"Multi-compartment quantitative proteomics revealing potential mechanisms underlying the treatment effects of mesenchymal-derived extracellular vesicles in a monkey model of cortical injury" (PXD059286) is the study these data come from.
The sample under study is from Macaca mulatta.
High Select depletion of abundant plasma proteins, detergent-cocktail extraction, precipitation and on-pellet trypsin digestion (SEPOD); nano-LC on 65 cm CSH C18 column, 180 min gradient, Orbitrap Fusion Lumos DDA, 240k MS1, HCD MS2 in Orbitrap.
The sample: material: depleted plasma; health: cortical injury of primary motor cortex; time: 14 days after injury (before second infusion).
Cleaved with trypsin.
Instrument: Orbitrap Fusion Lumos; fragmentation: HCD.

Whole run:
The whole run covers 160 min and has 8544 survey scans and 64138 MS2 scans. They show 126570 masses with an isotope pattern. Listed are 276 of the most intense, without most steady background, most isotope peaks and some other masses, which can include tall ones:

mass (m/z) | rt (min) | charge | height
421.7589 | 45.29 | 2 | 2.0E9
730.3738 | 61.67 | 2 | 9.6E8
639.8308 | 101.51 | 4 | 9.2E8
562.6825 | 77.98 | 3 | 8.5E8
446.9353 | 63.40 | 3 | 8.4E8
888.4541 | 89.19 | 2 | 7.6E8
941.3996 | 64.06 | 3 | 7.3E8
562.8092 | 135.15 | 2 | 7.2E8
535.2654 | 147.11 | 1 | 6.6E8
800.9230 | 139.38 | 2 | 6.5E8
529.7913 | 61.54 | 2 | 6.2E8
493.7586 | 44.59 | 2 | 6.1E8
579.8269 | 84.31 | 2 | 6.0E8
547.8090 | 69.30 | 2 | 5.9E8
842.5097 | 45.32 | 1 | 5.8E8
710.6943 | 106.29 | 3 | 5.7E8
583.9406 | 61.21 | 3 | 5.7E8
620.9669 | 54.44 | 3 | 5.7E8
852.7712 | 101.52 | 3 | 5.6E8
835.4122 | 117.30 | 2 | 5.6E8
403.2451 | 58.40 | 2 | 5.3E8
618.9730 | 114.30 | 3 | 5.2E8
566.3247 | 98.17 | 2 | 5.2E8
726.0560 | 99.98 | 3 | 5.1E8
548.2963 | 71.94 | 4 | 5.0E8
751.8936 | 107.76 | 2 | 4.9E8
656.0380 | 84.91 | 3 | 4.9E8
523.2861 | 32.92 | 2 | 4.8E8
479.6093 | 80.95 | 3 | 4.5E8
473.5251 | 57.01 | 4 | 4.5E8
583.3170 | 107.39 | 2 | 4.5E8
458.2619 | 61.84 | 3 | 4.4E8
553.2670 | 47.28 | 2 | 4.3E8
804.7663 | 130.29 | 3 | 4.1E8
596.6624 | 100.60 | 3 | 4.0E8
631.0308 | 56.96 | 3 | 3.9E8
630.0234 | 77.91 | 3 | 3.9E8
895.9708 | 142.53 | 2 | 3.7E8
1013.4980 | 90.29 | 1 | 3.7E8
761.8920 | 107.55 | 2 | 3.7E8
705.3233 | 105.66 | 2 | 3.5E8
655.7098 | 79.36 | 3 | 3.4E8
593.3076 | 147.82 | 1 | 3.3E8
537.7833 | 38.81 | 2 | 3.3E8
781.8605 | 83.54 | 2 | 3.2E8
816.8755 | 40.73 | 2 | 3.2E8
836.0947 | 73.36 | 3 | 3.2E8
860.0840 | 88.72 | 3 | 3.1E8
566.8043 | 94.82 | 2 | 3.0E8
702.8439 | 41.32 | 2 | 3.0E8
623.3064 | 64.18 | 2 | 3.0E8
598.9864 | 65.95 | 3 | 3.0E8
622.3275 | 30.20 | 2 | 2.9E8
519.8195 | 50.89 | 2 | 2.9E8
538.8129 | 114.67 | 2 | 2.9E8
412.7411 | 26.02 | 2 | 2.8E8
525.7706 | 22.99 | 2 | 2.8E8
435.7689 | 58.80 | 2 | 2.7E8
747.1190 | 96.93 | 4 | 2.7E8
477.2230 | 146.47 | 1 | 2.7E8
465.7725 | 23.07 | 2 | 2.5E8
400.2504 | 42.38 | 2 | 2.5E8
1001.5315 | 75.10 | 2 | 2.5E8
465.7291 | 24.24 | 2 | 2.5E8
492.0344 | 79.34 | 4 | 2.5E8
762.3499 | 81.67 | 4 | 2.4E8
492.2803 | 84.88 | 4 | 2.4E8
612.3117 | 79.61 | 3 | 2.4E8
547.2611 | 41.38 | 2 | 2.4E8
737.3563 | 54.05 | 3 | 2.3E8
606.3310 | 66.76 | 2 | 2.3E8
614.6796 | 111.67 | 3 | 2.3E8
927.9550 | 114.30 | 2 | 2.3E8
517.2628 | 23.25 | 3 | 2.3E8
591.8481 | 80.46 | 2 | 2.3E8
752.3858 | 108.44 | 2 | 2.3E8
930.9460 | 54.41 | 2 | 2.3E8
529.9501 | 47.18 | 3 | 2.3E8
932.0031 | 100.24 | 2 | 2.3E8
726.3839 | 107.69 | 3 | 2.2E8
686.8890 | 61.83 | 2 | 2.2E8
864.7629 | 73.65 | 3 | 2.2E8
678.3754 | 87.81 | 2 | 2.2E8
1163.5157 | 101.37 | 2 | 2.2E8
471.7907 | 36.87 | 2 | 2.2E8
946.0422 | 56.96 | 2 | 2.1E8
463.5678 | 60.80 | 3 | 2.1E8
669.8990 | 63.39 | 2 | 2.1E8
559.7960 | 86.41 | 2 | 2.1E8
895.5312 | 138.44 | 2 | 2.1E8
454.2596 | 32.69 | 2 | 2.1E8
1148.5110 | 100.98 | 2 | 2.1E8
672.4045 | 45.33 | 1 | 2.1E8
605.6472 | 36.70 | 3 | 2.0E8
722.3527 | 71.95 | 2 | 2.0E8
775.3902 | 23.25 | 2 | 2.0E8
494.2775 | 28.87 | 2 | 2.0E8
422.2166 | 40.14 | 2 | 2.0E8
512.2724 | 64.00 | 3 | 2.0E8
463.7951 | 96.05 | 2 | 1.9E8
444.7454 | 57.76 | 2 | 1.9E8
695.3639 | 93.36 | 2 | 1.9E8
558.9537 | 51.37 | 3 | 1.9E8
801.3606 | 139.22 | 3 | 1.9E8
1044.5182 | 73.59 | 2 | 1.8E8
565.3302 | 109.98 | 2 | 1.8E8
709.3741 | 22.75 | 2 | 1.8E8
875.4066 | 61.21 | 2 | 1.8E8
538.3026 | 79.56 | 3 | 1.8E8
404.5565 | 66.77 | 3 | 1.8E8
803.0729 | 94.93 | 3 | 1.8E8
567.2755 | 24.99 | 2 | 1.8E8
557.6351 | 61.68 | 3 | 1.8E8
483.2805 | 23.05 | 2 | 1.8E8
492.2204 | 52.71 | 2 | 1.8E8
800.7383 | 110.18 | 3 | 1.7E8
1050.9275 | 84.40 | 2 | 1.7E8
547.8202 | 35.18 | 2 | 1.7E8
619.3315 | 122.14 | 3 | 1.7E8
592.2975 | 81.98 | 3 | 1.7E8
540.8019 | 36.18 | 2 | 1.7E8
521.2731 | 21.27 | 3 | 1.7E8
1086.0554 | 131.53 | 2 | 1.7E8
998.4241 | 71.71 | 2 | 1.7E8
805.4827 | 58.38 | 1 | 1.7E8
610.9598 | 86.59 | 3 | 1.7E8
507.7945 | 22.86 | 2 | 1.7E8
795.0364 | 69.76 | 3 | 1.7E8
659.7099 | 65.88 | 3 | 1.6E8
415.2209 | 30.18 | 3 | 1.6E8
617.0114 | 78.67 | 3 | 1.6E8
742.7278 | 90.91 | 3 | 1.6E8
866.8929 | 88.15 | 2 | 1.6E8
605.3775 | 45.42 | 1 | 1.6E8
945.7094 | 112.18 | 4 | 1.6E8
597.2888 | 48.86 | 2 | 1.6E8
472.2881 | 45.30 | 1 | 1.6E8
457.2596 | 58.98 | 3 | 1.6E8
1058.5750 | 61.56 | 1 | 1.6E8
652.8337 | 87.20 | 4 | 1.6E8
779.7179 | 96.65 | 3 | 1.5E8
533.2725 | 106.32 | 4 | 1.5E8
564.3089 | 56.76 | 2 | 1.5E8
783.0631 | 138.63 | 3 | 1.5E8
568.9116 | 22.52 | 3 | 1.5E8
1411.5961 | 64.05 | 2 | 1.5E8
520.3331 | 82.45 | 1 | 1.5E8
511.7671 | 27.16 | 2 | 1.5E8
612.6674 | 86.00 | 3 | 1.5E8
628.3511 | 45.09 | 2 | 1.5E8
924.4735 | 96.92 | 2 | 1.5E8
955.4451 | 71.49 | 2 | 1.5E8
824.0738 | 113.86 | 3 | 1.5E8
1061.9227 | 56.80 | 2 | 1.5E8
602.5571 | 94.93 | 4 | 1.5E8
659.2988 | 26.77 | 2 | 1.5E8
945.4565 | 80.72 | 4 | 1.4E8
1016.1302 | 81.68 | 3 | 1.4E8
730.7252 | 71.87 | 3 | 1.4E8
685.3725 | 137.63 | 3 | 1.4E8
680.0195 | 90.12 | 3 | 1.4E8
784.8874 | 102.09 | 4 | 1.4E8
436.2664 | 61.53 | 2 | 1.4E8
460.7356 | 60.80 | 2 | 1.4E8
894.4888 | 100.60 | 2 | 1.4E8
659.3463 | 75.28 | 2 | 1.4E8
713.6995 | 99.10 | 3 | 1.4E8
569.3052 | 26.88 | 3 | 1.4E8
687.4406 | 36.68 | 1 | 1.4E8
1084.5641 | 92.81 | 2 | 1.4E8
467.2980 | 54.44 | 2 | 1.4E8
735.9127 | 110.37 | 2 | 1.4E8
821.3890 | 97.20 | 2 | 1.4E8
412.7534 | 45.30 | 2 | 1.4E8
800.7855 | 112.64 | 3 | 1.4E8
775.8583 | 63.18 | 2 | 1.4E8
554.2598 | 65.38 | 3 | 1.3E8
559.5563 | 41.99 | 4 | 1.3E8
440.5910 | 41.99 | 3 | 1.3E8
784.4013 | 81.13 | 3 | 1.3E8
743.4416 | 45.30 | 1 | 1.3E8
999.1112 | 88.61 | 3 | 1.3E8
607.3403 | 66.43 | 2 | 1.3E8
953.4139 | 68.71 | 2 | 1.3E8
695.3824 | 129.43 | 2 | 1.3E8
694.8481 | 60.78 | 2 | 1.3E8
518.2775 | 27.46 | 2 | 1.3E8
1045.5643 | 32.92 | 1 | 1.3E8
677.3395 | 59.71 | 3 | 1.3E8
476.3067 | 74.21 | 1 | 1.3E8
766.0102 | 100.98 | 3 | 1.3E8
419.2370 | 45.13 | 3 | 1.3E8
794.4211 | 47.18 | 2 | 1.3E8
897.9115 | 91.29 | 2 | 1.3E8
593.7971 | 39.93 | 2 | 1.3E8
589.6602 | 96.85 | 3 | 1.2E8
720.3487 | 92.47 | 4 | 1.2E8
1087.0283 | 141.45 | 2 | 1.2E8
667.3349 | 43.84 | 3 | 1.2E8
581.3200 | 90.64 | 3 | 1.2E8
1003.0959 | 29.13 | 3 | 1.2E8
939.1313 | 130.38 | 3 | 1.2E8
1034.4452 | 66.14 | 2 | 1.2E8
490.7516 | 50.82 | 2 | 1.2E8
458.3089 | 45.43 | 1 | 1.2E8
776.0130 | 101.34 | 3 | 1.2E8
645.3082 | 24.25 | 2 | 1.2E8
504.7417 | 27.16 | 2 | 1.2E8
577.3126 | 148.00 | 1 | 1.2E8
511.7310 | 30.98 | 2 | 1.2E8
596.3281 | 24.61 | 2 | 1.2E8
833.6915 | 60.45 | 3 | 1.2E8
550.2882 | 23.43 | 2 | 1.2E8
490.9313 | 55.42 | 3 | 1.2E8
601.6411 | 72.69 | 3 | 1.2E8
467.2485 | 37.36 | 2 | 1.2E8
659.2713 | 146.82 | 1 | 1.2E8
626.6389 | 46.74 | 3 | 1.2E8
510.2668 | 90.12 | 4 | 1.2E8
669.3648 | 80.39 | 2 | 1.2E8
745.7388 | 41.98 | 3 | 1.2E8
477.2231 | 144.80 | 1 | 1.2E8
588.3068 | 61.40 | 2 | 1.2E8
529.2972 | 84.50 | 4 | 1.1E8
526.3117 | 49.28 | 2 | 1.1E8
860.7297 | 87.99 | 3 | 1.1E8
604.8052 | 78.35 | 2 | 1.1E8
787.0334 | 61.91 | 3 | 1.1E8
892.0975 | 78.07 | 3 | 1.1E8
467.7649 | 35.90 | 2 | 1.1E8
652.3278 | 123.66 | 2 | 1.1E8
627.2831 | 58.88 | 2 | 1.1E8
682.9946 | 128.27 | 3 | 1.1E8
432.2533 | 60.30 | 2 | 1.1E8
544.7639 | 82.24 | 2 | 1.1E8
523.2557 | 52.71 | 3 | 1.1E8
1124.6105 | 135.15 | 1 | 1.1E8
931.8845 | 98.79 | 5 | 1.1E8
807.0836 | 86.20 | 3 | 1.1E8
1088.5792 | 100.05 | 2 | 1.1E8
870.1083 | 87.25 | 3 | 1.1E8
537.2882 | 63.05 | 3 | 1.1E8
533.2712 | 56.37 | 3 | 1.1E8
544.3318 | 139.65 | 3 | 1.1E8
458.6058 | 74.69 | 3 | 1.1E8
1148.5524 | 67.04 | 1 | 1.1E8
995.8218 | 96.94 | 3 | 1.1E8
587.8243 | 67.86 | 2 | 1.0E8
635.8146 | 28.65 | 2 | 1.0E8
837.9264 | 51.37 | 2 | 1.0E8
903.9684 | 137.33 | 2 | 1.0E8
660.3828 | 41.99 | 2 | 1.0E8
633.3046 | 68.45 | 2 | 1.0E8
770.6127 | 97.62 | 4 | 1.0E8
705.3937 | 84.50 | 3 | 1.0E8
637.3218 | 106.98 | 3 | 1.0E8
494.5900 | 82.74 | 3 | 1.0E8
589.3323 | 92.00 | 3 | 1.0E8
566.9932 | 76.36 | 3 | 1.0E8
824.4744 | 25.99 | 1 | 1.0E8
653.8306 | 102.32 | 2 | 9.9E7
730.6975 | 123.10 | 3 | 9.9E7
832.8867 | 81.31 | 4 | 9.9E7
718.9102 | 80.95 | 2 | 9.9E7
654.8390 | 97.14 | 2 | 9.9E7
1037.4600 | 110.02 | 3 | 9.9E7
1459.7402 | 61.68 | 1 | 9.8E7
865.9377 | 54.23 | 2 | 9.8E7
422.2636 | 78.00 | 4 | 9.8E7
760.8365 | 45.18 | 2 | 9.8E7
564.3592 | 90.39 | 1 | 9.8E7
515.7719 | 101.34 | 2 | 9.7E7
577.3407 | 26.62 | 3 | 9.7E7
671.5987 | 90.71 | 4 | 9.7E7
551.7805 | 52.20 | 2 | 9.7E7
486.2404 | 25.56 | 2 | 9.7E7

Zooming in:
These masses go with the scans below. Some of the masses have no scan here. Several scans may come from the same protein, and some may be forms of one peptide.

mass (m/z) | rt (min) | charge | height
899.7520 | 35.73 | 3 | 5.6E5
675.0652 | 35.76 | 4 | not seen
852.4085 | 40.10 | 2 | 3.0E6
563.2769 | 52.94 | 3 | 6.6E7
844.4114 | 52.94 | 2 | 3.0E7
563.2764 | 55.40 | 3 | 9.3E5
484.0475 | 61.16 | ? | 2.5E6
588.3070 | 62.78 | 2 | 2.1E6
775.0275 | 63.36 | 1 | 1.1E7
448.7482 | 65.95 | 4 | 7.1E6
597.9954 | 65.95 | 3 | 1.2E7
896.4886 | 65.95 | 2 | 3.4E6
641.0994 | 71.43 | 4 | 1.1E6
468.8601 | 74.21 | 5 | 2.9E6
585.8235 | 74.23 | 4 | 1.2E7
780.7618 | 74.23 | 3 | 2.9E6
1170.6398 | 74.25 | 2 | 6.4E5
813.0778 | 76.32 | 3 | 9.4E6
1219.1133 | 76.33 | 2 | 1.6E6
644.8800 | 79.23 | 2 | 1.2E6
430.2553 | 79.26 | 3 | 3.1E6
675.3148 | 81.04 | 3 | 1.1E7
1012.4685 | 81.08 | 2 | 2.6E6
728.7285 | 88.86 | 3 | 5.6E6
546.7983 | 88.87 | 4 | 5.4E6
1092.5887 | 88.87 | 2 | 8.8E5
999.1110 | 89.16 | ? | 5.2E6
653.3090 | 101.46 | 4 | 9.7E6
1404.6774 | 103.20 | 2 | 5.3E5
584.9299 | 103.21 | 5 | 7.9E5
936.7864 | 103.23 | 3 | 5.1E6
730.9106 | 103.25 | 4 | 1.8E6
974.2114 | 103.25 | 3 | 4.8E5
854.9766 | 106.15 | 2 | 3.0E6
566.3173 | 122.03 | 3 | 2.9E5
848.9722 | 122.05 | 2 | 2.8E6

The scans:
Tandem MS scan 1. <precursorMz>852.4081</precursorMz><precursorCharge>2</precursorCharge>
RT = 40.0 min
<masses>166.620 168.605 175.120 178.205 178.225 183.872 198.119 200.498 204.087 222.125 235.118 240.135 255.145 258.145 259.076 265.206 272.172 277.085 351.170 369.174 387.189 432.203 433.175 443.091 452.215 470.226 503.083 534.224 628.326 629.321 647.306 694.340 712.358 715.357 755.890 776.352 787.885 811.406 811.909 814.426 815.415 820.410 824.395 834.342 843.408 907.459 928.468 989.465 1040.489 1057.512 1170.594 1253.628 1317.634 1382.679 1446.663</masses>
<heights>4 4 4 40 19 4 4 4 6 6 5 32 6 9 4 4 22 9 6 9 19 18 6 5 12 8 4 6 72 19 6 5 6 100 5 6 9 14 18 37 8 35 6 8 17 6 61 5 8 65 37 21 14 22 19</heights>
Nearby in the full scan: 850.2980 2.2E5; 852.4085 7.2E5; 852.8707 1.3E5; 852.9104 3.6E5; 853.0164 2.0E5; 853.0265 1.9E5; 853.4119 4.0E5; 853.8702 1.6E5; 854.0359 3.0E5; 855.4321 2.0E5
Leading candidate: EKEM[+15.9949]LENVSPVC[+57.0215]PR [0.99]
Interpreted peaks: 175.120 y1, 240.135 b2-H2O, 255.145 y2-NH3, 258.145 b2, 259.076 internal-EM[+15.9949]-H2O, 272.172 y2, 277.085 internal-EM[+15.9949], 369.174 b3-H2O, 387.189 b3, 432.203 y3, 470.226 b4-CH4SO, 534.224 b4, 628.326 y5, 647.306 b5, 715.357 y6, 755.890 y13-CH4SO++, 776.352 b6, 787.885 y13++, 814.426 y7, 820.410 p-CH4SO++, 843.408 p-H2O++, 928.468 y8, 989.465 b8, 1040.489 y9-NH3, 1057.512 y9, 1170.594 y10, 1253.628 y11-CH4SO, 1317.634 y11, 1382.679 y12-CH4SO, 1446.663 y12

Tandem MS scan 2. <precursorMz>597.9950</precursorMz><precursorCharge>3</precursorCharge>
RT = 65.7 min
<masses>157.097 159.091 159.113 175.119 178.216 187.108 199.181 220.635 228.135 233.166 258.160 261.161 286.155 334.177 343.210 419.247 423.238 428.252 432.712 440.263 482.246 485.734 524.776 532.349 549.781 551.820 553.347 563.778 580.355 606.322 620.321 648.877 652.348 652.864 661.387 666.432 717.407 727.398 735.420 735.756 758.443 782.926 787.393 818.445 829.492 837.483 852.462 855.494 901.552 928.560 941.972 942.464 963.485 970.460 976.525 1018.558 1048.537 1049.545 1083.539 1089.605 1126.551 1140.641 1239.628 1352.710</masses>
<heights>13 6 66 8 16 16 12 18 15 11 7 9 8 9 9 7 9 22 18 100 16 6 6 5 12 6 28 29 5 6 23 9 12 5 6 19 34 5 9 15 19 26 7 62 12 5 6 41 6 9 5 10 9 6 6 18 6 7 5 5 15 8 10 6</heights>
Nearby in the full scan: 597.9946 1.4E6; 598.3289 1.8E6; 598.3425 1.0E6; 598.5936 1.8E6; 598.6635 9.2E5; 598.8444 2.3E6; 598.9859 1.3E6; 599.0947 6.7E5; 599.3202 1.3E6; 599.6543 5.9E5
Leading candidate: GVAMHRPDVYLLPPAR [0.99]
Interpreted peaks: 157.097 b2, 175.119 y1, 220.635 y4++, 228.135 b3, 343.210 y3, 423.238 y4-NH3, 432.712 b8++, 440.263 y4, 482.246 b9++, 553.347 y5, 563.778 b10++, 620.321 b11++, 648.877 y11++, 666.432 y6, 717.407 y12++, 782.926 y13++, 818.445 y14++, 829.492 y7, 928.560 y8, 963.485 b9, 1126.551 b10, 1140.641 y10, 1239.628 b11, 1352.710 b12

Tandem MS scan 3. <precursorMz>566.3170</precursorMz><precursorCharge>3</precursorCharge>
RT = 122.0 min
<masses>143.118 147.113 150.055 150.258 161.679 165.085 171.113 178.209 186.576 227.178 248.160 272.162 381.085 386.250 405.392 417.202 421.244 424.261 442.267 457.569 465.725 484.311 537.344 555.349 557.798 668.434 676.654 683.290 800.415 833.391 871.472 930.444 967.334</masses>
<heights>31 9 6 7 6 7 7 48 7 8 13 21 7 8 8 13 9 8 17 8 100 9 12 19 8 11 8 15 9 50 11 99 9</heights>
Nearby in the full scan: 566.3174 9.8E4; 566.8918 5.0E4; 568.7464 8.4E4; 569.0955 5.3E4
Leading candidate: GIISALLVPPETEETK [0.99]
Interpreted peaks: 143.118 a2, 147.113 y1, 171.113 b2, 227.178 internal-II, 248.160 y2, 272.162 internal-ISA, 417.202 y7++, 424.261 b5-H2O, 442.267 b5, 465.725 y8++, 537.344 b6-H2O, 555.349 b6, 668.434 b7, 683.290 internal-PPETEE, 833.391 y7, 930.444 y8

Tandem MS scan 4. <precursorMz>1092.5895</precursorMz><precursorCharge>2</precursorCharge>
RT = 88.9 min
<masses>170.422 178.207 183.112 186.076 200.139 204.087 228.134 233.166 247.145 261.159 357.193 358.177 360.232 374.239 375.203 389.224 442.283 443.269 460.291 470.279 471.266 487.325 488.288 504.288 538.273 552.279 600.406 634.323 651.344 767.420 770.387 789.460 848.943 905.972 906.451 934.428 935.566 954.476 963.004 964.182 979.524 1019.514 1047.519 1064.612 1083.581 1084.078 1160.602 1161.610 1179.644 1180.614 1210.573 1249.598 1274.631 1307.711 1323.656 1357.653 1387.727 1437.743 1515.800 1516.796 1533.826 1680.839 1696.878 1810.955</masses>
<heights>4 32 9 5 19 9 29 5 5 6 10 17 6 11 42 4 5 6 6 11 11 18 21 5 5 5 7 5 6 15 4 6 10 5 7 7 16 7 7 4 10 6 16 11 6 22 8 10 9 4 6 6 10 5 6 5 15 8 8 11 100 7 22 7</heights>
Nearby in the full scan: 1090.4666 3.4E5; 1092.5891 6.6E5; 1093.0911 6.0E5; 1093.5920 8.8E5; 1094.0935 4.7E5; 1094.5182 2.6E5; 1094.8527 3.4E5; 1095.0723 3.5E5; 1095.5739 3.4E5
Leading candidate: QVFLYPEKDEPTHILNIK [0.99]
Interpreted peaks: 200.139 a2, 228.134 b2, 233.166 internal-FL-CO, 247.145 internal-VF, 261.159 internal-FL, 357.193 b3-H2O, 358.177 b3-NH3, 374.239 y3, 375.203 b3, 460.291 a4, 470.279 b4-H2O, 471.266 b4-NH3, 487.325 y4, 488.288 b4, 552.279 b9-NH3++, 600.406 y5, 634.323 b5-NH3, 651.344 b5, 767.420 y13++, 848.943 y14++, 905.972 b15++, 935.566 y8, 954.476 b16-NH3++, 963.004 b16++, 1064.612 y9, 1083.581 p-H2O++, 1084.078 p-NH3++, 1161.610 y10-H2O, 1179.644 y10, 1249.598 b10, 1307.711 y11, 1515.800 y13-H2O, 1516.796 y13-NH3, 1533.826 y13, 1680.839 b14-NH3, 1696.878 y14, 1810.955 b15

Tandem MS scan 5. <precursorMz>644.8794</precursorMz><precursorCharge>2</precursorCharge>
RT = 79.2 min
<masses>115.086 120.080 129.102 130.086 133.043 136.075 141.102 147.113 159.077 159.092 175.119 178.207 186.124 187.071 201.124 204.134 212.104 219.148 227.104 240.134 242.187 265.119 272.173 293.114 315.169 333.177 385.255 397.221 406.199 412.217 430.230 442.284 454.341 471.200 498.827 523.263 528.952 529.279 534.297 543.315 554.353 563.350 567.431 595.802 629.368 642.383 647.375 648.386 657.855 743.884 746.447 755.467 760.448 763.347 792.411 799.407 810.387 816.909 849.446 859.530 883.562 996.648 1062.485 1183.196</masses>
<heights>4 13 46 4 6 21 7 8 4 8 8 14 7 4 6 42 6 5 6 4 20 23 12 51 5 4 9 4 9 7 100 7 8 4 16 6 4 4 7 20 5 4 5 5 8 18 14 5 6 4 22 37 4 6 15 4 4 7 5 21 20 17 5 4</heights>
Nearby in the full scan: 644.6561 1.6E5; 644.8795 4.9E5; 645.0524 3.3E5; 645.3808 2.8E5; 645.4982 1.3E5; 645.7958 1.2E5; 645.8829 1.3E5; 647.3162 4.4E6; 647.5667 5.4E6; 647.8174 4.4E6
Leading candidate: YELKLVIPEGK [0.99]
Interpreted peaks: 129.102 y1-H2O, 130.086 y1-NH3, 136.075 Y immonium, 147.113 y1, 159.077 internal-EG-CO, 186.124 y2-H2O, 187.071 internal-EG, 204.134 y2, 227.104 internal-PE, 242.187 internal-LK, 265.119 a2, 293.114 b2, 315.169 y3-H2O, 333.177 y3, 406.199 b3, 412.217 y4-H2O, 430.230 y4, 442.284 y8++, 454.341 internal-LKLV, 498.827 y9++, 534.297 b4, 543.315 y5, 563.350 y10++, 629.368 b5-H2O, 642.383 y6, 647.375 b5, 746.447 b6, 755.467 y7, 859.530 b7, 883.562 y8, 996.648 y9

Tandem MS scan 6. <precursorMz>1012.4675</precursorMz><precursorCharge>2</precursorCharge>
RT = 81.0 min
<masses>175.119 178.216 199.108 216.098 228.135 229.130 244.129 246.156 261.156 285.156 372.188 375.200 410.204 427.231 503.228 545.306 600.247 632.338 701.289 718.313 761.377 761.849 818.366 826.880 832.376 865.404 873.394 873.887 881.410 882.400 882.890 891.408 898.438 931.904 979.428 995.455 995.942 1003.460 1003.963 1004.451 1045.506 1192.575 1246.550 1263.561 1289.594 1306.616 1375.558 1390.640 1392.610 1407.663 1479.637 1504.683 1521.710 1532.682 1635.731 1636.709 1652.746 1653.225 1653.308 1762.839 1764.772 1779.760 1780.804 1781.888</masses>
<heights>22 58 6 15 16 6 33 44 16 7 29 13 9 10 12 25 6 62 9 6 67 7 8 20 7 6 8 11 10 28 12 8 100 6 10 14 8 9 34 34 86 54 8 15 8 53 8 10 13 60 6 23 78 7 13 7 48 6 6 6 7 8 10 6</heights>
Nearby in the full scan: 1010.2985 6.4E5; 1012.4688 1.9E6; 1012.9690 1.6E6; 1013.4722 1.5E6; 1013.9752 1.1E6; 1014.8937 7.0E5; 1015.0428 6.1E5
Leading candidate: SGVQMNTNFFHESGLEAR [0.99]
Interpreted peaks: 175.119 y1, 216.098 internal-NT, 228.135 internal-VQ, 229.130 y2-NH3, 244.129 b3, 246.156 y2, 285.156 internal-GVQ, 372.188 b4, 375.200 y3, 503.228 b5, 545.306 y5, 600.247 b6-NH3, 632.338 y6, 701.289 b7-NH3, 718.313 b7, 761.377 y7, 818.366 y14-NH3++, 826.880 y14++, 881.410 y8-NH3, 882.400 y15-NH3++, 898.438 y8, 979.428 b9, 1003.460 p-H2O++, 1003.963 p-NH3++, 1045.506 y9, 1192.575 y10, 1263.561 b11, 1289.594 y11-NH3, 1306.616 y11, 1375.558 b12-NH3, 1390.640 y12-NH3, 1392.610 b12, 1407.663 y12, 1479.637 b13, 1504.683 y13-NH3, 1521.710 y13, 1635.731 y14-NH3, 1652.746 y14, 1780.804 y15

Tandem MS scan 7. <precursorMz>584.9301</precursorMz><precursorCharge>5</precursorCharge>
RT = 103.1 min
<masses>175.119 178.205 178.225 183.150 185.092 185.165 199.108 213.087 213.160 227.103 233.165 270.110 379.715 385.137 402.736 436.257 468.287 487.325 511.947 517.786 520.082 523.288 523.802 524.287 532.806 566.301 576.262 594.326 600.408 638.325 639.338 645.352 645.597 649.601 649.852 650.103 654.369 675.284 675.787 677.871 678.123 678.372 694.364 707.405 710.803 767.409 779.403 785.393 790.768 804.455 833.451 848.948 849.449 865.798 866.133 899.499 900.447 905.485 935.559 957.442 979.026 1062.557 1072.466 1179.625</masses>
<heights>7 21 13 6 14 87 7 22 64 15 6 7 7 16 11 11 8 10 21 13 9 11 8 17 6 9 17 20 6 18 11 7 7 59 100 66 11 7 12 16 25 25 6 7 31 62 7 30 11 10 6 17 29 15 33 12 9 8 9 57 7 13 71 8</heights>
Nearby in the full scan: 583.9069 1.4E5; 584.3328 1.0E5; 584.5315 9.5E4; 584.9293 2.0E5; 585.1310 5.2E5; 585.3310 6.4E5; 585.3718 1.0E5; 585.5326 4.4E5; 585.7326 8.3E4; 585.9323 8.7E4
Relative to scan 4, this peptide measures about 736.45 Da heavier. The peaks in common include that scan's y4, y5, y8, y10, y13++ and y14++.
Leading candidate: LVIPEGKQVFLYPEKDEPTHILNIK [0.99]
Interpreted peaks: 185.165 a2, 213.160 b2, 468.287 y8++, 487.325 y4, 511.947 y13+++, 523.288 internal-VFLY, 523.802 y9-H2O++, 532.806 y9++, 566.301 y14+++, 600.408 y5, 654.369 y11++, 767.409 y13++, 833.451 y21+++, 848.948 y14++, 849.449 y14++ 13C, 865.798 y22+++, 866.133 y22+++ 13C, 905.485 y15++, 935.559 y8, 979.026 y16++, 1179.625 y10

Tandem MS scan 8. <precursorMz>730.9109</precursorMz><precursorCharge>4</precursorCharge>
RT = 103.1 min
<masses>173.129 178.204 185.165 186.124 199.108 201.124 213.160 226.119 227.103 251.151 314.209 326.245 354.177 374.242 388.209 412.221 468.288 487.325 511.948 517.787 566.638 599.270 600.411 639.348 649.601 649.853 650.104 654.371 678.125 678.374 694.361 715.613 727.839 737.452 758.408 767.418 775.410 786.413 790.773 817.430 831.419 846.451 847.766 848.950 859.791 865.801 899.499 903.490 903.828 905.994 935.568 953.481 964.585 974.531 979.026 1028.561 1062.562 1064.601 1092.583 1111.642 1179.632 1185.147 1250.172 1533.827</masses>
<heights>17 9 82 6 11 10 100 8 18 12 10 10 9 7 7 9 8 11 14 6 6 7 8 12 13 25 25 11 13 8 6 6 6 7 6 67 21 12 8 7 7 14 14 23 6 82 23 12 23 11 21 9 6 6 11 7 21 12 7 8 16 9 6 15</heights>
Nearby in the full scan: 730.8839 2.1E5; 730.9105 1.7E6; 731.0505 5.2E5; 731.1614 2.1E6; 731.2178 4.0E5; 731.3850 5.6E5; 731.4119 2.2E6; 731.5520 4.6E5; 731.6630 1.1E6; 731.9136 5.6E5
The same neutral mass as scan 7, in a different charge state and at about the same time. The peaks in common include scan 7's y8++, y10, y11++, y13++, y13+++, y14++, y16++ and y22+++.
Leading candidate: LVIPEGKQVFLYPEKDEPTHILNIK [0.99]
Interpreted peaks: 185.165 a2, 186.124 internal-GK, 199.108 internal-PT, 213.160 b2, 227.103 internal-PE, 251.151 internal-HI, 326.245 b3, 374.242 y3, 412.221 internal-PEGK, 468.288 y8++, 487.325 y4, 511.948 y13+++, 599.270 internal-PEKDE, 600.411 y5, 639.348 internal-PEGKQV, 649.601 y22++++, 649.853 y22++++ 13C, 650.104 y22++++ 13C2, 654.371 y11++, 737.452 b7, 758.408 y13-H2O++, 767.418 y13++, 848.950 y14++, 865.801 y22+++, 903.490 y23+++, 903.828 y23+++ 13C, 935.568 y8, 964.585 b9, 979.026 y16++, 1028.561 y17++, 1064.601 y9, 1092.583 b19++, 1111.642 b10, 1179.632 y10, 1185.147 y20++, 1533.827 y13

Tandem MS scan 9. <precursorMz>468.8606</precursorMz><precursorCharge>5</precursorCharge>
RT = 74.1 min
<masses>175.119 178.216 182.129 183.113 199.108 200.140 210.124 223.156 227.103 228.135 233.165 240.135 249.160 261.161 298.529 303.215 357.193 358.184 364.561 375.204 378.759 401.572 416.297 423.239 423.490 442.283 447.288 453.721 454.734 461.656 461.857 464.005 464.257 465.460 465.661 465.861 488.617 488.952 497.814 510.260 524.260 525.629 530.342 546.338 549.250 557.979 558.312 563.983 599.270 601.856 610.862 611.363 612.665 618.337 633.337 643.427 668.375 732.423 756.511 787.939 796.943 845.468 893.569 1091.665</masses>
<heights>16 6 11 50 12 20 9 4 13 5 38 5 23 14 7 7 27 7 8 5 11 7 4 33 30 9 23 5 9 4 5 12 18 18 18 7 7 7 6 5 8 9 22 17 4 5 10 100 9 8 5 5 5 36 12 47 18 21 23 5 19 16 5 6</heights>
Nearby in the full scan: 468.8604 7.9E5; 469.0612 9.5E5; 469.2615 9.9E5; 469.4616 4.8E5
Against scan 4, the neutral mass is about 156.10 Da heavier. The peaks in common include that scan's b2 and b3. Moved by the same mass, divided by the ion's charge: that scan's y3 to 530.342 (y4 here), y4 to 643.427 (y5 here), y5 to 756.511 (y6 here), y8 to 1091.665 (y9 here), y13++ to 845.468 (y14++ here).
Leading candidate: QVFLYPEKDEPTHILNIKR [0.99]
Interpreted peaks: 175.119 y1, 199.108 internal-PT, 200.140 a2, 210.124 b2-H2O, 227.103 internal-PE, 228.135 b2, 233.165 internal-FL-CO, 261.161 internal-FL, 298.529 y7+++, 303.215 y2, 357.193 b3-H2O, 364.561 y9+++, 375.204 b3, 378.759 y6++, 416.297 y3, 447.288 y7++, 465.460 p-NH3^5, 465.661 p-NH3^5 13C, 465.861 p-NH3^5 13C2, 488.617 y12+++, 488.952 y12+++ 13C, 497.814 y8++, 530.342 y4, 546.338 y9++, 563.983 y14+++, 599.270 internal-PEKDE, 601.856 y10-H2O++, 610.862 y10++, 611.363 y10++ 13C, 618.337 y15+++, 633.337 b5-H2O, 643.427 y5, 668.375 y11++, 732.423 y12++, 756.511 y6, 787.939 y13-H2O++, 796.943 y13++, 845.468 y14++, 893.569 y7, 1091.665 y9

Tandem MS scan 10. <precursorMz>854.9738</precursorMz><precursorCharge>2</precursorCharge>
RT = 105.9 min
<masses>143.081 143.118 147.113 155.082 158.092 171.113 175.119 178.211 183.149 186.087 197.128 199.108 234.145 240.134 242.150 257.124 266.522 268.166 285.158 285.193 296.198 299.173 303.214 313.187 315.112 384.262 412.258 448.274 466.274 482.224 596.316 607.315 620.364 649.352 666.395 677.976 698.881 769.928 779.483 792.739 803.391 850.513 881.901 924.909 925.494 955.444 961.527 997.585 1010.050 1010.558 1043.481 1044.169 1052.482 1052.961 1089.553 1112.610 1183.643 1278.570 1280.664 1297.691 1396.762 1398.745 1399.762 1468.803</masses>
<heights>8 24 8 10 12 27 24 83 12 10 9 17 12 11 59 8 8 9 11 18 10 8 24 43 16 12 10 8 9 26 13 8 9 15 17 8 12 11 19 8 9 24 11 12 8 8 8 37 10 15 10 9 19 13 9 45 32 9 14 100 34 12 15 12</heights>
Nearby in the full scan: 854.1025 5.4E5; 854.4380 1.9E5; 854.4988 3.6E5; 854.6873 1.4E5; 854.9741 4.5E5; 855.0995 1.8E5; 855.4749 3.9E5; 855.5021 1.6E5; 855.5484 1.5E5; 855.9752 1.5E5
Leading candidate: GLAAVNADFALSLYKR [0.99]
Interpreted peaks: 143.081 internal-AA, 143.118 a2, 158.092 y1-NH3, 171.113 b2, 175.119 y1, 186.087 internal-NA, 242.150 b3, 285.158 internal-AVN, 285.193 a4, 303.214 y2, 313.187 b4, 384.262 a5, 412.258 b5, 466.274 y3, 649.352 y11++, 666.395 y5, 698.881 y12++, 769.928 y14++, 779.483 y6, 850.513 y7, 997.585 y8, 1112.610 y9, 1183.643 y10, 1280.664 y11-NH3, 1297.691 y11, 1396.762 y12

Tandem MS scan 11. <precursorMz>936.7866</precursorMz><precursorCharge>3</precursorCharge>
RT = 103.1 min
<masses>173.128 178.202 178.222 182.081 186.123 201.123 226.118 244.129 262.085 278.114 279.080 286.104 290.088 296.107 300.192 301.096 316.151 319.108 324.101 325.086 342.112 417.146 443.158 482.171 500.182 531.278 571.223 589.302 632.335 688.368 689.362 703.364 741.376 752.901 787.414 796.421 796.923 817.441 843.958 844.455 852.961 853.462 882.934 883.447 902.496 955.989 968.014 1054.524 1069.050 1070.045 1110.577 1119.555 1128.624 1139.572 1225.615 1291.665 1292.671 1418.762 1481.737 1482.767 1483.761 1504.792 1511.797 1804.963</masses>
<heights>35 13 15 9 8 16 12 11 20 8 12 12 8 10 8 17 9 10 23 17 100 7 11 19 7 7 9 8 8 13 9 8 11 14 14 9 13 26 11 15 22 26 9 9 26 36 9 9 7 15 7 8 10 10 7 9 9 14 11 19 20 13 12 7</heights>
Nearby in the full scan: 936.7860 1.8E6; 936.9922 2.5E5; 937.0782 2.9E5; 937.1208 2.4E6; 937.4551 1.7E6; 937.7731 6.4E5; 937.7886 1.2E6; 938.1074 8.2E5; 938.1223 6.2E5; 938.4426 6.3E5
Leading candidate: TVDKSTGKPTLYNVSLVMSDTAGTC[+57.0215]Y [0.99]
Interpreted peaks: 173.128 a2, 182.081 y1, 186.123 internal-GK, 201.123 b2, 244.129 internal-DK, 262.085 internal-TC[+57.0215], 278.114 internal-YN, 300.192 internal-VSL, 301.096 internal-GTC[+57.0215]-H2O, 316.151 b3, 319.108 internal-GTC[+57.0215], 324.101 y2-H2O, 342.112 y2, 443.158 y3, 482.171 y4-H2O, 500.182 y4, 531.278 b5, 571.223 y5, 589.302 internal-PTLYN, 632.335 b6, 688.368 internal-PTLYNV, 703.364 b13++, 752.901 b14++, 787.414 b15-H2O++, 796.421 b15++, 796.923 b15++ 13C, 817.441 b8, 843.958 b16-H2O++, 844.455 b16-NH3++, 852.961 b16++, 853.462 b16++ 13C, 902.496 b17++, 968.014 b18++, 1069.050 b20++, 1110.577 b21-H2O++, 1119.555 b21++, 1128.624 b11, 1225.615 b24-NH3++, 1504.792 b14

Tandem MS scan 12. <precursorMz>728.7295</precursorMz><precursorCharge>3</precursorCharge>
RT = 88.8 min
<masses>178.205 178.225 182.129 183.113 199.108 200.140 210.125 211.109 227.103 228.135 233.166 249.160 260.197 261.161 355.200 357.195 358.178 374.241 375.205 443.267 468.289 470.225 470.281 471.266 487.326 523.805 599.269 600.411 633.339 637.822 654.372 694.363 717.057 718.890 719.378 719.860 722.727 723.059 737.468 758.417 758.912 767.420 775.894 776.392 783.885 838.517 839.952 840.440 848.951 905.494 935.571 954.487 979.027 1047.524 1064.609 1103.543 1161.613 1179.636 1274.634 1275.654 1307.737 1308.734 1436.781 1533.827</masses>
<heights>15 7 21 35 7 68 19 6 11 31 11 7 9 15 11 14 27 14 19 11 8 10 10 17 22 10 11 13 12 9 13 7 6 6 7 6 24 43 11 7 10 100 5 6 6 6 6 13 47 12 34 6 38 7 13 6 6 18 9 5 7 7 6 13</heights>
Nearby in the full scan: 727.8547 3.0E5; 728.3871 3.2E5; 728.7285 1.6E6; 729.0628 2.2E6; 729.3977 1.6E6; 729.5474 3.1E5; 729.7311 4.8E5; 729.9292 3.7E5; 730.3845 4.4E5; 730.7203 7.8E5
The same neutral mass as scan 4, in a different charge state and at about the same time. Shared peaks include scan 4's y5, y8, y9, y10, y11, y13, y13++ and y14++.
Leading candidate: QVFLYPEKDEPTHILNIK [0.99]
Interpreted peaks: 199.108 internal-PT, 200.140 a2, 210.125 b2-H2O, 211.109 b2-NH3, 227.103 internal-PE, 228.135 b2, 233.166 internal-FL-CO, 260.197 y2, 261.161 internal-FL, 355.200 internal-PEK, 357.195 b3-H2O, 358.178 b3-NH3, 374.241 y3, 375.205 b3, 468.289 y8++, 470.225 internal-PEKD, 470.281 b4-H2O, 471.266 b4-NH3, 487.326 y4, 523.805 y9-H2O++, 599.269 internal-PEKDE, 600.411 y5, 633.339 b5-H2O, 654.372 y11++, 718.890 y12++, 722.727 p-H2O+++, 723.059 p-NH3+++, 737.468 y6, 758.417 y13-H2O++, 758.912 y13-NH3++, 767.420 y13++, 783.885 b13-H2O++, 838.517 y7, 839.952 y14-H2O++, 848.951 y14++, 905.494 y15++, 935.571 y8, 954.487 b16-NH3++, 979.027 y16++, 1064.609 y9, 1103.543 b9-NH3, 1179.636 y10, 1307.737 y11, 1308.734 y11 13C, 1436.781 y12, 1533.827 y13

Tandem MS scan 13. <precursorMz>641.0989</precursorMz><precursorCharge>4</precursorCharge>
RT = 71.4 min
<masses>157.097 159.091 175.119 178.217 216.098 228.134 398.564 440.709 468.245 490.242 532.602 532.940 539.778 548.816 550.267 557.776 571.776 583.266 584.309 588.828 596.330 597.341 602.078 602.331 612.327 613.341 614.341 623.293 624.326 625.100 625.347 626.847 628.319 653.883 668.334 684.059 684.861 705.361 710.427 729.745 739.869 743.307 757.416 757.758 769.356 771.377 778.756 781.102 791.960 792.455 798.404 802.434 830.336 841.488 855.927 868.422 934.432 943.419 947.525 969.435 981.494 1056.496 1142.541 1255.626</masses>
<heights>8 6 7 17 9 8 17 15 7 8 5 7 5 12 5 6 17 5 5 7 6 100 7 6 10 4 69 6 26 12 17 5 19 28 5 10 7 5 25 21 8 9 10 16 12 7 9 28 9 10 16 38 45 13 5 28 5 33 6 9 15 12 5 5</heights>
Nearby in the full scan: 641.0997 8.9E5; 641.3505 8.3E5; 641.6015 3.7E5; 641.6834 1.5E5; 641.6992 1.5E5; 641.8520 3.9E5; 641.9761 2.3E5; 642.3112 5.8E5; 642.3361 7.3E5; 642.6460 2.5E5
Compared with scan 2, the neutral mass is about 769.40 Da heavier. Recurring here: that scan's b2, b3 and y1.
Leading candidate: GVAM[+15.9949]HRPDVYLLPPAREQLNLR [0.99]
Interpreted peaks: 157.097 b2, 175.119 y1, 228.134 b3, 398.564 y10+++, 440.709 b8++, 490.242 b9++, 548.816 y9++, 571.776 b10++, 588.828 y10-NH3++, 597.341 y10++, 602.078 y20++++, 602.331 y20++++ 13C, 625.100 p-CH4SO++++, 625.347 p-CH4SO++++ 13C, 626.847 y21++++, 628.319 b11++, 653.883 y11++, 668.334 b6, 684.059 y17+++, 684.861 b12++, 710.427 y12++, 729.745 y18+++, 778.756 y19+++, 791.960 y13++, 792.455 y13++ 13C, 802.434 y20+++, 841.488 y14++, 947.525 y16++, 1142.541 b10, 1255.626 b11
Another precursor seems to contribute: YSFKDQVLISC[+57.0215]DTGYK, 3+, precursor 641.98. Ions: 468.245 y4, 743.307 y6, 769.356 b6, 830.336 y7, 868.422 b7, 943.419 y8

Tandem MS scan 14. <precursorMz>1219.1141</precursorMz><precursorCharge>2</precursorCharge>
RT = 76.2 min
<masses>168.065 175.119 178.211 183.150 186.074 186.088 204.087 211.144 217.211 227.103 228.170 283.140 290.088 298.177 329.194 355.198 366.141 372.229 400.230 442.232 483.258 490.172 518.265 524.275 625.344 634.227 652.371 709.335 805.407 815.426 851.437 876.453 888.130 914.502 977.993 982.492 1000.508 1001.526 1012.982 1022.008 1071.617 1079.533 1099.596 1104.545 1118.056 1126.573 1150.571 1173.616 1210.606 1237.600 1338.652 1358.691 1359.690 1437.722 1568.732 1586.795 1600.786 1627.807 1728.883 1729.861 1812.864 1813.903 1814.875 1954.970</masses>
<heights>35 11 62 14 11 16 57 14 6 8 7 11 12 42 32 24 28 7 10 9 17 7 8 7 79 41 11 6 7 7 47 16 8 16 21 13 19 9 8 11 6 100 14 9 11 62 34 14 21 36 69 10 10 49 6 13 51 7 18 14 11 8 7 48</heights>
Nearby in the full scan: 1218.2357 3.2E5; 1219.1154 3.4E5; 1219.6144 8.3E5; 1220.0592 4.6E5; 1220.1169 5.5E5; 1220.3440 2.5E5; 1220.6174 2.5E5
Leading candidate: GQPLSPEKYVTSAPMPEPQAPGR [0.99]
Interpreted peaks: 175.119 y1, 183.150 internal-PL-CO, 186.088 b2, 211.144 internal-PL, 227.103 internal-PE, 283.140 b3, 298.177 internal-PLS, 329.194 y3, 355.198 internal-PEK, 400.230 y4, 442.232 internal-SPEK, 483.258 b5, 518.265 internal-PEKY, 524.275 internal-PLSPE, 625.344 y6, 652.371 internal-PLSPEK, 851.437 y8, 977.993 y18++, 982.492 y9, 1000.508 b9, 1012.982 y19-NH3++, 1079.533 y10, 1099.596 b10, 1118.056 y21-NH3++, 1126.573 y21++, 1150.571 y11, 1210.606 p-NH3++, 1237.600 y12, 1338.652 y13, 1358.691 b13, 1359.690 b13 13C, 1437.722 y14, 1586.795 b15, 1600.786 y15, 1728.883 y16, 1812.864 b17, 1954.970 y18

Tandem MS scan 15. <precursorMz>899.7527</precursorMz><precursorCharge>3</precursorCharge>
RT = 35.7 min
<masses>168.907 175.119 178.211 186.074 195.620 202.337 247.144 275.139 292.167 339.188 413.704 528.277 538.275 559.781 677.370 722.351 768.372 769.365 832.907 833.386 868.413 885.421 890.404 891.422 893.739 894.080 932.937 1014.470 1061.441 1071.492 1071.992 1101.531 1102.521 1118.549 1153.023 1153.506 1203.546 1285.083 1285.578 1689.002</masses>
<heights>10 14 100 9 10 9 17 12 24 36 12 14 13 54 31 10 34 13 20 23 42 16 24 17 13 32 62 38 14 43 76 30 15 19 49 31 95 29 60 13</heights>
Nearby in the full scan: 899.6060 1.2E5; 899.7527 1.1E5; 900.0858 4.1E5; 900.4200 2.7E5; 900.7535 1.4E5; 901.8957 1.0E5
Leading candidate: KYTYNYEAESSSGVPGTADSRSATR [0.99]
Interpreted peaks: 175.119 y1, 275.139 b2-NH3, 292.167 b2, 339.188 y6++, 559.781 y11++, 677.370 y6, 768.372 y16++, 832.907 y17++, 833.386 b6, 868.413 y18++, 893.739 p-H2O+++, 894.080 p-NH3+++, 932.937 y19++, 1014.470 y20++, 1071.492 y21++, 1071.992 y21++ 13C, 1101.531 y11-NH3, 1118.549 y11, 1153.023 y22++, 1203.546 y23++, 1285.083 y24++, 1285.578 y24++ 13C

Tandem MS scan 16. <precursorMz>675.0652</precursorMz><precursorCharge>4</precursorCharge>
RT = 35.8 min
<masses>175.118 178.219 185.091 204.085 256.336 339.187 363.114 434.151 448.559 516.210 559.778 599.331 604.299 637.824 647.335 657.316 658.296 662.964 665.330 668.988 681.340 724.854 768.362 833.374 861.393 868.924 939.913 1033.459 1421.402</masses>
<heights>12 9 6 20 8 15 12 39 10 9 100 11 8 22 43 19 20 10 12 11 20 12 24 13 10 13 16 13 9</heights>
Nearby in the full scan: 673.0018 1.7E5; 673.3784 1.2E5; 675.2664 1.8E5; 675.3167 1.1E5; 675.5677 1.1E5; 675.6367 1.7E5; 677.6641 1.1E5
The same neutral mass as scan 15, at another charge and at about the same time. Recurring here: that scan's b6, y1, y6++, y11++ and y16++.
Leading candidate: KYTYNYEAESSSGVPGTADSRSATR [0.90]
Interpreted peaks: 175.118 y1, 339.187 y6++, 559.778 y11++, 637.824 y13++, 681.340 y14++, 724.854 y15++, 768.362 y16++, 833.374 b6, 1033.459 b8

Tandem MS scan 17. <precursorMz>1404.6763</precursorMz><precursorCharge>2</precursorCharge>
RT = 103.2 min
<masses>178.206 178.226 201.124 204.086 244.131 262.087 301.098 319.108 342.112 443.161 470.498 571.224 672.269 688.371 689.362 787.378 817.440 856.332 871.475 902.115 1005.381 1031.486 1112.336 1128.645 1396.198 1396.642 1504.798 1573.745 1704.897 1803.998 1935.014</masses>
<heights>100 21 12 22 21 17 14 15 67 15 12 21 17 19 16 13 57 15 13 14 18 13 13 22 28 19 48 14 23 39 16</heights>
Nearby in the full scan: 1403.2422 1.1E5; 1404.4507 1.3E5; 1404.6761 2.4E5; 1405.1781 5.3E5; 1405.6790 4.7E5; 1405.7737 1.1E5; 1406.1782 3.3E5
The same neutral mass as scan 11, in a different charge state and at about the same time. Shared peaks include scan 11's b2, b8, b11, b14, y2, y3 and y5.
Leading candidate: TVDKSTGKPTLYNVSLVMSDTAGTC[+57.0215]Y [0.90]
Interpreted peaks: 201.124 b2, 244.131 internal-DK, 262.087 internal-TC[+57.0215], 301.098 internal-GTC[+57.0215]-H2O, 319.108 internal-GTC[+57.0215], 342.112 y2, 443.161 y3, 571.224 y5, 672.269 y6, 688.371 internal-PTLYNV, 817.440 b8, 1005.381 y9, 1128.645 b11, 1504.798 b14, 1704.897 b16, 1803.998 b17, 1935.014 b18

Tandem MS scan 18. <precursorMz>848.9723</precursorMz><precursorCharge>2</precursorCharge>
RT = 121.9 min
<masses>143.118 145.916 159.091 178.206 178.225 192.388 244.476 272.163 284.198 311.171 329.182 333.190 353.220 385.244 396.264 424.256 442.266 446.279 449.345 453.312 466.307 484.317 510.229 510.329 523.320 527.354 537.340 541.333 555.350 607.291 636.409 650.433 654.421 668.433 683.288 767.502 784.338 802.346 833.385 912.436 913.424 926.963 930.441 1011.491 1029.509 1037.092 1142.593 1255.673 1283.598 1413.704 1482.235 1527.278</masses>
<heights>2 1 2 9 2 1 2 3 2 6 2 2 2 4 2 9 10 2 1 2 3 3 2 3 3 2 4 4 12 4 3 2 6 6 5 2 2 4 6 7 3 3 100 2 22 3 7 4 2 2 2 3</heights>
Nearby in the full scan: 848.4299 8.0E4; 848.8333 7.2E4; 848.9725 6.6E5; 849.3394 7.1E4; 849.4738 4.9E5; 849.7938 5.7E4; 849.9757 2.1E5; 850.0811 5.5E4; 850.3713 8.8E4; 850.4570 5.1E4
Same neutral mass as scan 3, in a different charge state and at about the same time. Shared peaks include that scan's b5, b6, b7, y7 and y8.
Leading candidate: GIISALLVPPETEETK [0.90]
Interpreted peaks: 143.118 a2, 284.198 b3, 353.220 b4-H2O, 385.244 internal-IISA, 424.256 b5-H2O, 442.266 b5, 527.354 a6, 537.340 b6-H2O, 555.350 b6, 607.291 y5, 668.433 b7, 683.288 internal-PPETEE, 767.502 b8, 833.385 y7, 912.436 y8-H2O, 930.441 y8, 1011.491 y9-H2O, 1029.509 y9, 1142.593 y10, 1255.673 y11

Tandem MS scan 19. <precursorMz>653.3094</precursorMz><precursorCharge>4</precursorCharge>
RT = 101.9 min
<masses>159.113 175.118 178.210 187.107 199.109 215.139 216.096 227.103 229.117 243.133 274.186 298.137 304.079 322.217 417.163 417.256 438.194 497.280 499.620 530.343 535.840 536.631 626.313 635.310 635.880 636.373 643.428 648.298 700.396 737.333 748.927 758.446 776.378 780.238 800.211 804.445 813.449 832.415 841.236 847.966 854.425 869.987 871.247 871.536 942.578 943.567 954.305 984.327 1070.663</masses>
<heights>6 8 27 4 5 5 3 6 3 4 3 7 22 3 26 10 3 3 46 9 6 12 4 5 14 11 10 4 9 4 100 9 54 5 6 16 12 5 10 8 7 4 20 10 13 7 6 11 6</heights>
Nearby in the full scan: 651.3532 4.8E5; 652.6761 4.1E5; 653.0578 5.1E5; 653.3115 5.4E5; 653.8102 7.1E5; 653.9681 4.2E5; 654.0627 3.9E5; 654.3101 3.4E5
Leading candidate: no confident match

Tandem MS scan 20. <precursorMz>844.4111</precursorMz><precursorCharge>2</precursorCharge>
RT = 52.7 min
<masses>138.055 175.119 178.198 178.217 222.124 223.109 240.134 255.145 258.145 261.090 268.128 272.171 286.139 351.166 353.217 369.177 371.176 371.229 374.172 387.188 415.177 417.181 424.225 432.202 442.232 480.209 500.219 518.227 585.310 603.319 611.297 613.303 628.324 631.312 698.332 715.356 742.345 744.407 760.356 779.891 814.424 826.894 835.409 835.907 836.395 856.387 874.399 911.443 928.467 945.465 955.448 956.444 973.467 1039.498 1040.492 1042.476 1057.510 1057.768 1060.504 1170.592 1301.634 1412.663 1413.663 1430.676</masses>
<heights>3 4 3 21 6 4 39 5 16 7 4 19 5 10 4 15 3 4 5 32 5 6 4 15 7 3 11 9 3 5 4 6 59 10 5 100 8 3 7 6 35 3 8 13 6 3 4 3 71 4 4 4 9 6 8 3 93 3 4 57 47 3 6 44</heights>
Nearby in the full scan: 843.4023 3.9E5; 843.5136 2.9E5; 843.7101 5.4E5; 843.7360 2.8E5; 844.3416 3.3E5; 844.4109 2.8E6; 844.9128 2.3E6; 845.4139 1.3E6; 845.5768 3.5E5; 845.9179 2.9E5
Relative to scan 1, this peptide measures about 15.99 Da lighter. Shared peaks include scan 1's y2, y3, y5, y6, y7, y8, y9 and y10. Moved by the same mass: scan 1's b4 to 518.227, b5 to 631.312, b6 to 760.356, b8 to 973.467, y11 to 1301.634.
Leading candidate: EKEMLENVSPVC[+57.0215]PR [0.99]
Interpreted peaks: 175.119 y1, 240.134 b2-H2O, 255.145 y2-NH3, 258.145 b2, 261.090 internal-EM, 272.171 y2, 369.177 b3-H2O, 374.172 internal-EML, 387.188 b3, 415.177 y3-NH3, 432.202 y3, 500.219 b4-H2O, 518.227 b4, 603.319 a5, 611.297 y5-NH3, 613.303 b5-H2O, 628.324 y5, 631.312 b5, 698.332 y6-NH3, 715.356 y6, 742.345 b6-H2O, 760.356 b6, 779.891 y13++, 814.424 y7, 835.409 p-H2O++, 835.907 p-H2O++ 13C, 856.387 b7-H2O, 874.399 b7, 911.443 y8-NH3, 928.467 y8, 945.465 a8, 955.448 b8-H2O, 956.444 b8-NH3, 973.467 b8, 1039.498 y9-H2O, 1040.492 y9-NH3, 1057.510 y9, 1060.504 b9, 1170.592 y10, 1301.634 y11, 1412.663 y12-H2O, 1413.663 y12-NH3, 1430.676 y12

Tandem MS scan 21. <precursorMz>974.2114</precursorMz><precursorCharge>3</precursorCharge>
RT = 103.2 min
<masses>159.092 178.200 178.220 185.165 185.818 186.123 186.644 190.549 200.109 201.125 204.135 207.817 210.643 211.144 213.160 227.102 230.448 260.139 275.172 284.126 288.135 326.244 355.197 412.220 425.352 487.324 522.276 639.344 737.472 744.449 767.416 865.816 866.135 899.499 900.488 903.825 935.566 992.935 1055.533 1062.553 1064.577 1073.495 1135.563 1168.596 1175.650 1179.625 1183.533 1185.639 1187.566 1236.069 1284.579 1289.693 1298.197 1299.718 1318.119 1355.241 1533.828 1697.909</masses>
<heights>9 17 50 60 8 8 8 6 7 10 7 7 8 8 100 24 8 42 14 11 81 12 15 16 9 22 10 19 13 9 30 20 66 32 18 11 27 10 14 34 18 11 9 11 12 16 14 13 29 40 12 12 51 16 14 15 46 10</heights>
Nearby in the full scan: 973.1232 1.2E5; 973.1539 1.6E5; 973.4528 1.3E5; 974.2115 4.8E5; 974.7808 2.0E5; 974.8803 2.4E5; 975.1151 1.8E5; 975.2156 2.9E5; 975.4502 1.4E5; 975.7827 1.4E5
The same neutral mass as scan 7, in a different charge state and at about the same time. Recurring here: scan 7's b2, y4, y8 and y13++.
Leading candidate: LVIPEGKQVFLYPEKDEPTHILNIK [0.90]
Interpreted peaks: 185.165 a2, 213.160 b2, 284.126 internal-PEG, 326.244 b3, 355.197 internal-PEK, 412.220 internal-PEGK, 487.324 y4, 639.344 internal-PEGKQV, 737.472 y6, 767.416 y13++, 935.566 y8, 1298.197 y22++, 1533.828 y13

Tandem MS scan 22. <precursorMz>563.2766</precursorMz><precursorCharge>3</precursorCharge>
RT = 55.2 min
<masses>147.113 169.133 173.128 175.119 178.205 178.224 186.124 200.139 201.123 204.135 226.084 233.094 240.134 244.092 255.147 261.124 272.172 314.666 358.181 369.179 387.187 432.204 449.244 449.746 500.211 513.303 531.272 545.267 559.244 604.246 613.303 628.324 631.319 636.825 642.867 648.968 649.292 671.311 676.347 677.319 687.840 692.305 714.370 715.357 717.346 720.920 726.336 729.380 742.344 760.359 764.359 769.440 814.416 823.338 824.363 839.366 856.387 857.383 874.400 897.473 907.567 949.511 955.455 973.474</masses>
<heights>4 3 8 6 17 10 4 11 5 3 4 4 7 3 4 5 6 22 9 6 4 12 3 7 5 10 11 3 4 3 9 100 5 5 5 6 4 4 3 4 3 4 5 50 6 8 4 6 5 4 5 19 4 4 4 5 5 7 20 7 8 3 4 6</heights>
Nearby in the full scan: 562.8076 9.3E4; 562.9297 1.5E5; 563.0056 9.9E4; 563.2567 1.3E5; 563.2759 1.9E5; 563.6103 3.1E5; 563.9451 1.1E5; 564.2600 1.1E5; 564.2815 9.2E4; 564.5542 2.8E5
Same neutral mass as scan 20, at another charge, but 2 min later. The peaks in common include that scan's b7, b8, y1, y2, y3, y5, y6 and y7.
Leading candidate: EKEMLENVSPVC[+57.0215]PR [0.99]
Interpreted peaks: 175.119 y1, 226.084 internal-EN-H2O, 240.134 b2-H2O, 244.092 internal-EN, 255.147 y2-NH3, 272.172 y2, 314.666 y5++, 358.181 y6++, 369.179 b3-H2O, 387.187 b3, 432.204 y3, 500.211 b4-H2O, 531.272 y4, 613.303 b5-H2O, 628.324 y5, 631.319 b5, 715.357 y6, 742.344 b6-H2O, 760.359 b6, 814.416 y7, 856.387 b7-H2O, 857.383 b7-NH3, 874.400 b7, 955.455 b8-H2O, 973.474 b8

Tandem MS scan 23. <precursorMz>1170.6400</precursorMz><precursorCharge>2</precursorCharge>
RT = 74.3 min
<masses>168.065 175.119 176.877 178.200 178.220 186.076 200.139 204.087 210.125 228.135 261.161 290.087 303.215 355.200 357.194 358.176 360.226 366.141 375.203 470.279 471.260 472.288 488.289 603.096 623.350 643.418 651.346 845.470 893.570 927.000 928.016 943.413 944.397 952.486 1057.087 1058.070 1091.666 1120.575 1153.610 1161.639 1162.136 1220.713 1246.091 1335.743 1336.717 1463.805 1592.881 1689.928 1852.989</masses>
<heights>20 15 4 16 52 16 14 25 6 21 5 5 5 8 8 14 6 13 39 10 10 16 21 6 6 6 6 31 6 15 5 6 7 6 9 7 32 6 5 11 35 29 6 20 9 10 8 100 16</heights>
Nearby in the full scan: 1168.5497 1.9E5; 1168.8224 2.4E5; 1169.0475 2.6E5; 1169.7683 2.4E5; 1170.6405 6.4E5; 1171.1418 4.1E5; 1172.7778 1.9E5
Same neutral mass as scan 9, at another charge and at about the same time. The peaks in common include that scan's b2, b3, y1, y2, y5, y7, y9 and y14++.
Leading candidate: QVFLYPEKDEPTHILNIKR [0.99]
Interpreted peaks: 175.119 y1, 200.139 a2, 210.125 b2-H2O, 228.135 b2, 261.161 internal-FL, 303.215 y2, 355.200 internal-PEK, 357.194 b3-H2O, 358.176 b3-NH3, 375.203 b3, 470.279 b4-H2O, 471.260 b4-NH3, 488.289 b4, 643.418 y5, 651.346 b5, 845.470 y14++, 893.570 y7, 927.000 y15++, 1057.087 y17++, 1091.666 y9, 1120.575 b9, 1161.639 p-H2O++, 1162.136 p-NH3++, 1220.713 y10, 1335.743 y11, 1592.881 y13, 1689.928 y14, 1852.989 y15

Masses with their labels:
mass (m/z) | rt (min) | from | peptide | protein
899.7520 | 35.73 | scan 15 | KYTYNYEAESSSGVPGTADSRSATR | APOB
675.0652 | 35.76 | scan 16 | KYTYNYEAESSSGVPGTADSRSATR | APOB
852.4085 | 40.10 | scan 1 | EKEM[+15.9949]LENVSPVC[+57.0215]PR | APOB
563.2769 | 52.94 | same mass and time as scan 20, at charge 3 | EKEMLENVSPVC[+57.0215]PR | APOB
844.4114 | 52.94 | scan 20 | EKEMLENVSPVC[+57.0215]PR | APOB
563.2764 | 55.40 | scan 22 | EKEMLENVSPVC[+57.0215]PR | APOB
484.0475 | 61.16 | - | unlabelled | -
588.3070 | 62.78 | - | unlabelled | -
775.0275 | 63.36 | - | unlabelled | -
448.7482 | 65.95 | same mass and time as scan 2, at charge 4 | GVAMHRPDVYLLPPAR | Ig-like domain-containing protein (G7MWV9)
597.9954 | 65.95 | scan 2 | GVAMHRPDVYLLPPAR | Ig-like domain-containing protein (G7MWV9)
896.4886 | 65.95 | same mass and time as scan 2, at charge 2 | GVAMHRPDVYLLPPAR | Ig-like domain-containing protein (G7MWV9)
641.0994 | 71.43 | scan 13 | GVAM[+15.9949]HRPDVYLLPPAREQLNLR | Ig-like domain-containing protein (G7MWV9)
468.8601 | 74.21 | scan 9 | QVFLYPEKDEPTHILNIKR | APOB
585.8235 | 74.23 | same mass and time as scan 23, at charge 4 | QVFLYPEKDEPTHILNIKR | APOB
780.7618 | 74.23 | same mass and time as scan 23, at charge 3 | QVFLYPEKDEPTHILNIKR | APOB
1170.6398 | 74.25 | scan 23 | QVFLYPEKDEPTHILNIKR | APOB
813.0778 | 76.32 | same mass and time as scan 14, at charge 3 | GQPLSPEKYVTSAPMPEPQAPGR | Ig-like domain-containing protein (G7MWV9)
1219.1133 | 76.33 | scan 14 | GQPLSPEKYVTSAPMPEPQAPGR | Ig-like domain-containing protein (G7MWV9)
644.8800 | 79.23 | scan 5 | YELKLVIPEGK | APOB
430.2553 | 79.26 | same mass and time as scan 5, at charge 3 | YELKLVIPEGK | APOB
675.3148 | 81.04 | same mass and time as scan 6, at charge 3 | SGVQMNTNFFHESGLEAR | a variant or close relative of APOB
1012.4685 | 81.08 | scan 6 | SGVQMNTNFFHESGLEAR | a variant or close relative of APOB
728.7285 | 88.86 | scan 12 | QVFLYPEKDEPTHILNIK | APOB
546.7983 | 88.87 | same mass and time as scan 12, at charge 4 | QVFLYPEKDEPTHILNIK | APOB
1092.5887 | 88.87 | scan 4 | QVFLYPEKDEPTHILNIK | APOB
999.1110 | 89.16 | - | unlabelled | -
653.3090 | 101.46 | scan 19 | unlabelled | -
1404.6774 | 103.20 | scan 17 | TVDKSTGKPTLYNVSLVMSDTAGTC[+57.0215]Y | Ig-like domain-containing protein (G7MWV9)
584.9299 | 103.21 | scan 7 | LVIPEGKQVFLYPEKDEPTHILNIK | APOB
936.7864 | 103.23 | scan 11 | TVDKSTGKPTLYNVSLVMSDTAGTC[+57.0215]Y | Ig-like domain-containing protein (G7MWV9)
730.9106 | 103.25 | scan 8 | LVIPEGKQVFLYPEKDEPTHILNIK | APOB
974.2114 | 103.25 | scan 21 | LVIPEGKQVFLYPEKDEPTHILNIK | APOB
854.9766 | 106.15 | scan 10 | GLAAVNADFALSLYKR | SERPINA6
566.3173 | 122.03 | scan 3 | GIISALLVPPETEETK | APOB
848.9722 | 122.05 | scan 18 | GIISALLVPPETEETK | APOB

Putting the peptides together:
- Scans 1, 3, 4, 5, 6, 7, 8, 9, 12, 15, 16, 18, 20, 21, 22 and 23: 8 peptides of Apolipoprotein B-100 (APOB, F7CEU1) or of its close relatives.
- Scans 2, 11, 13, 14 and 17: 4 peptides of Ig-like domain-containing protein (EGK_18625, G7MWV9). These scans cover residues 470-491, 516-538 and 575-600 of its 600 residues.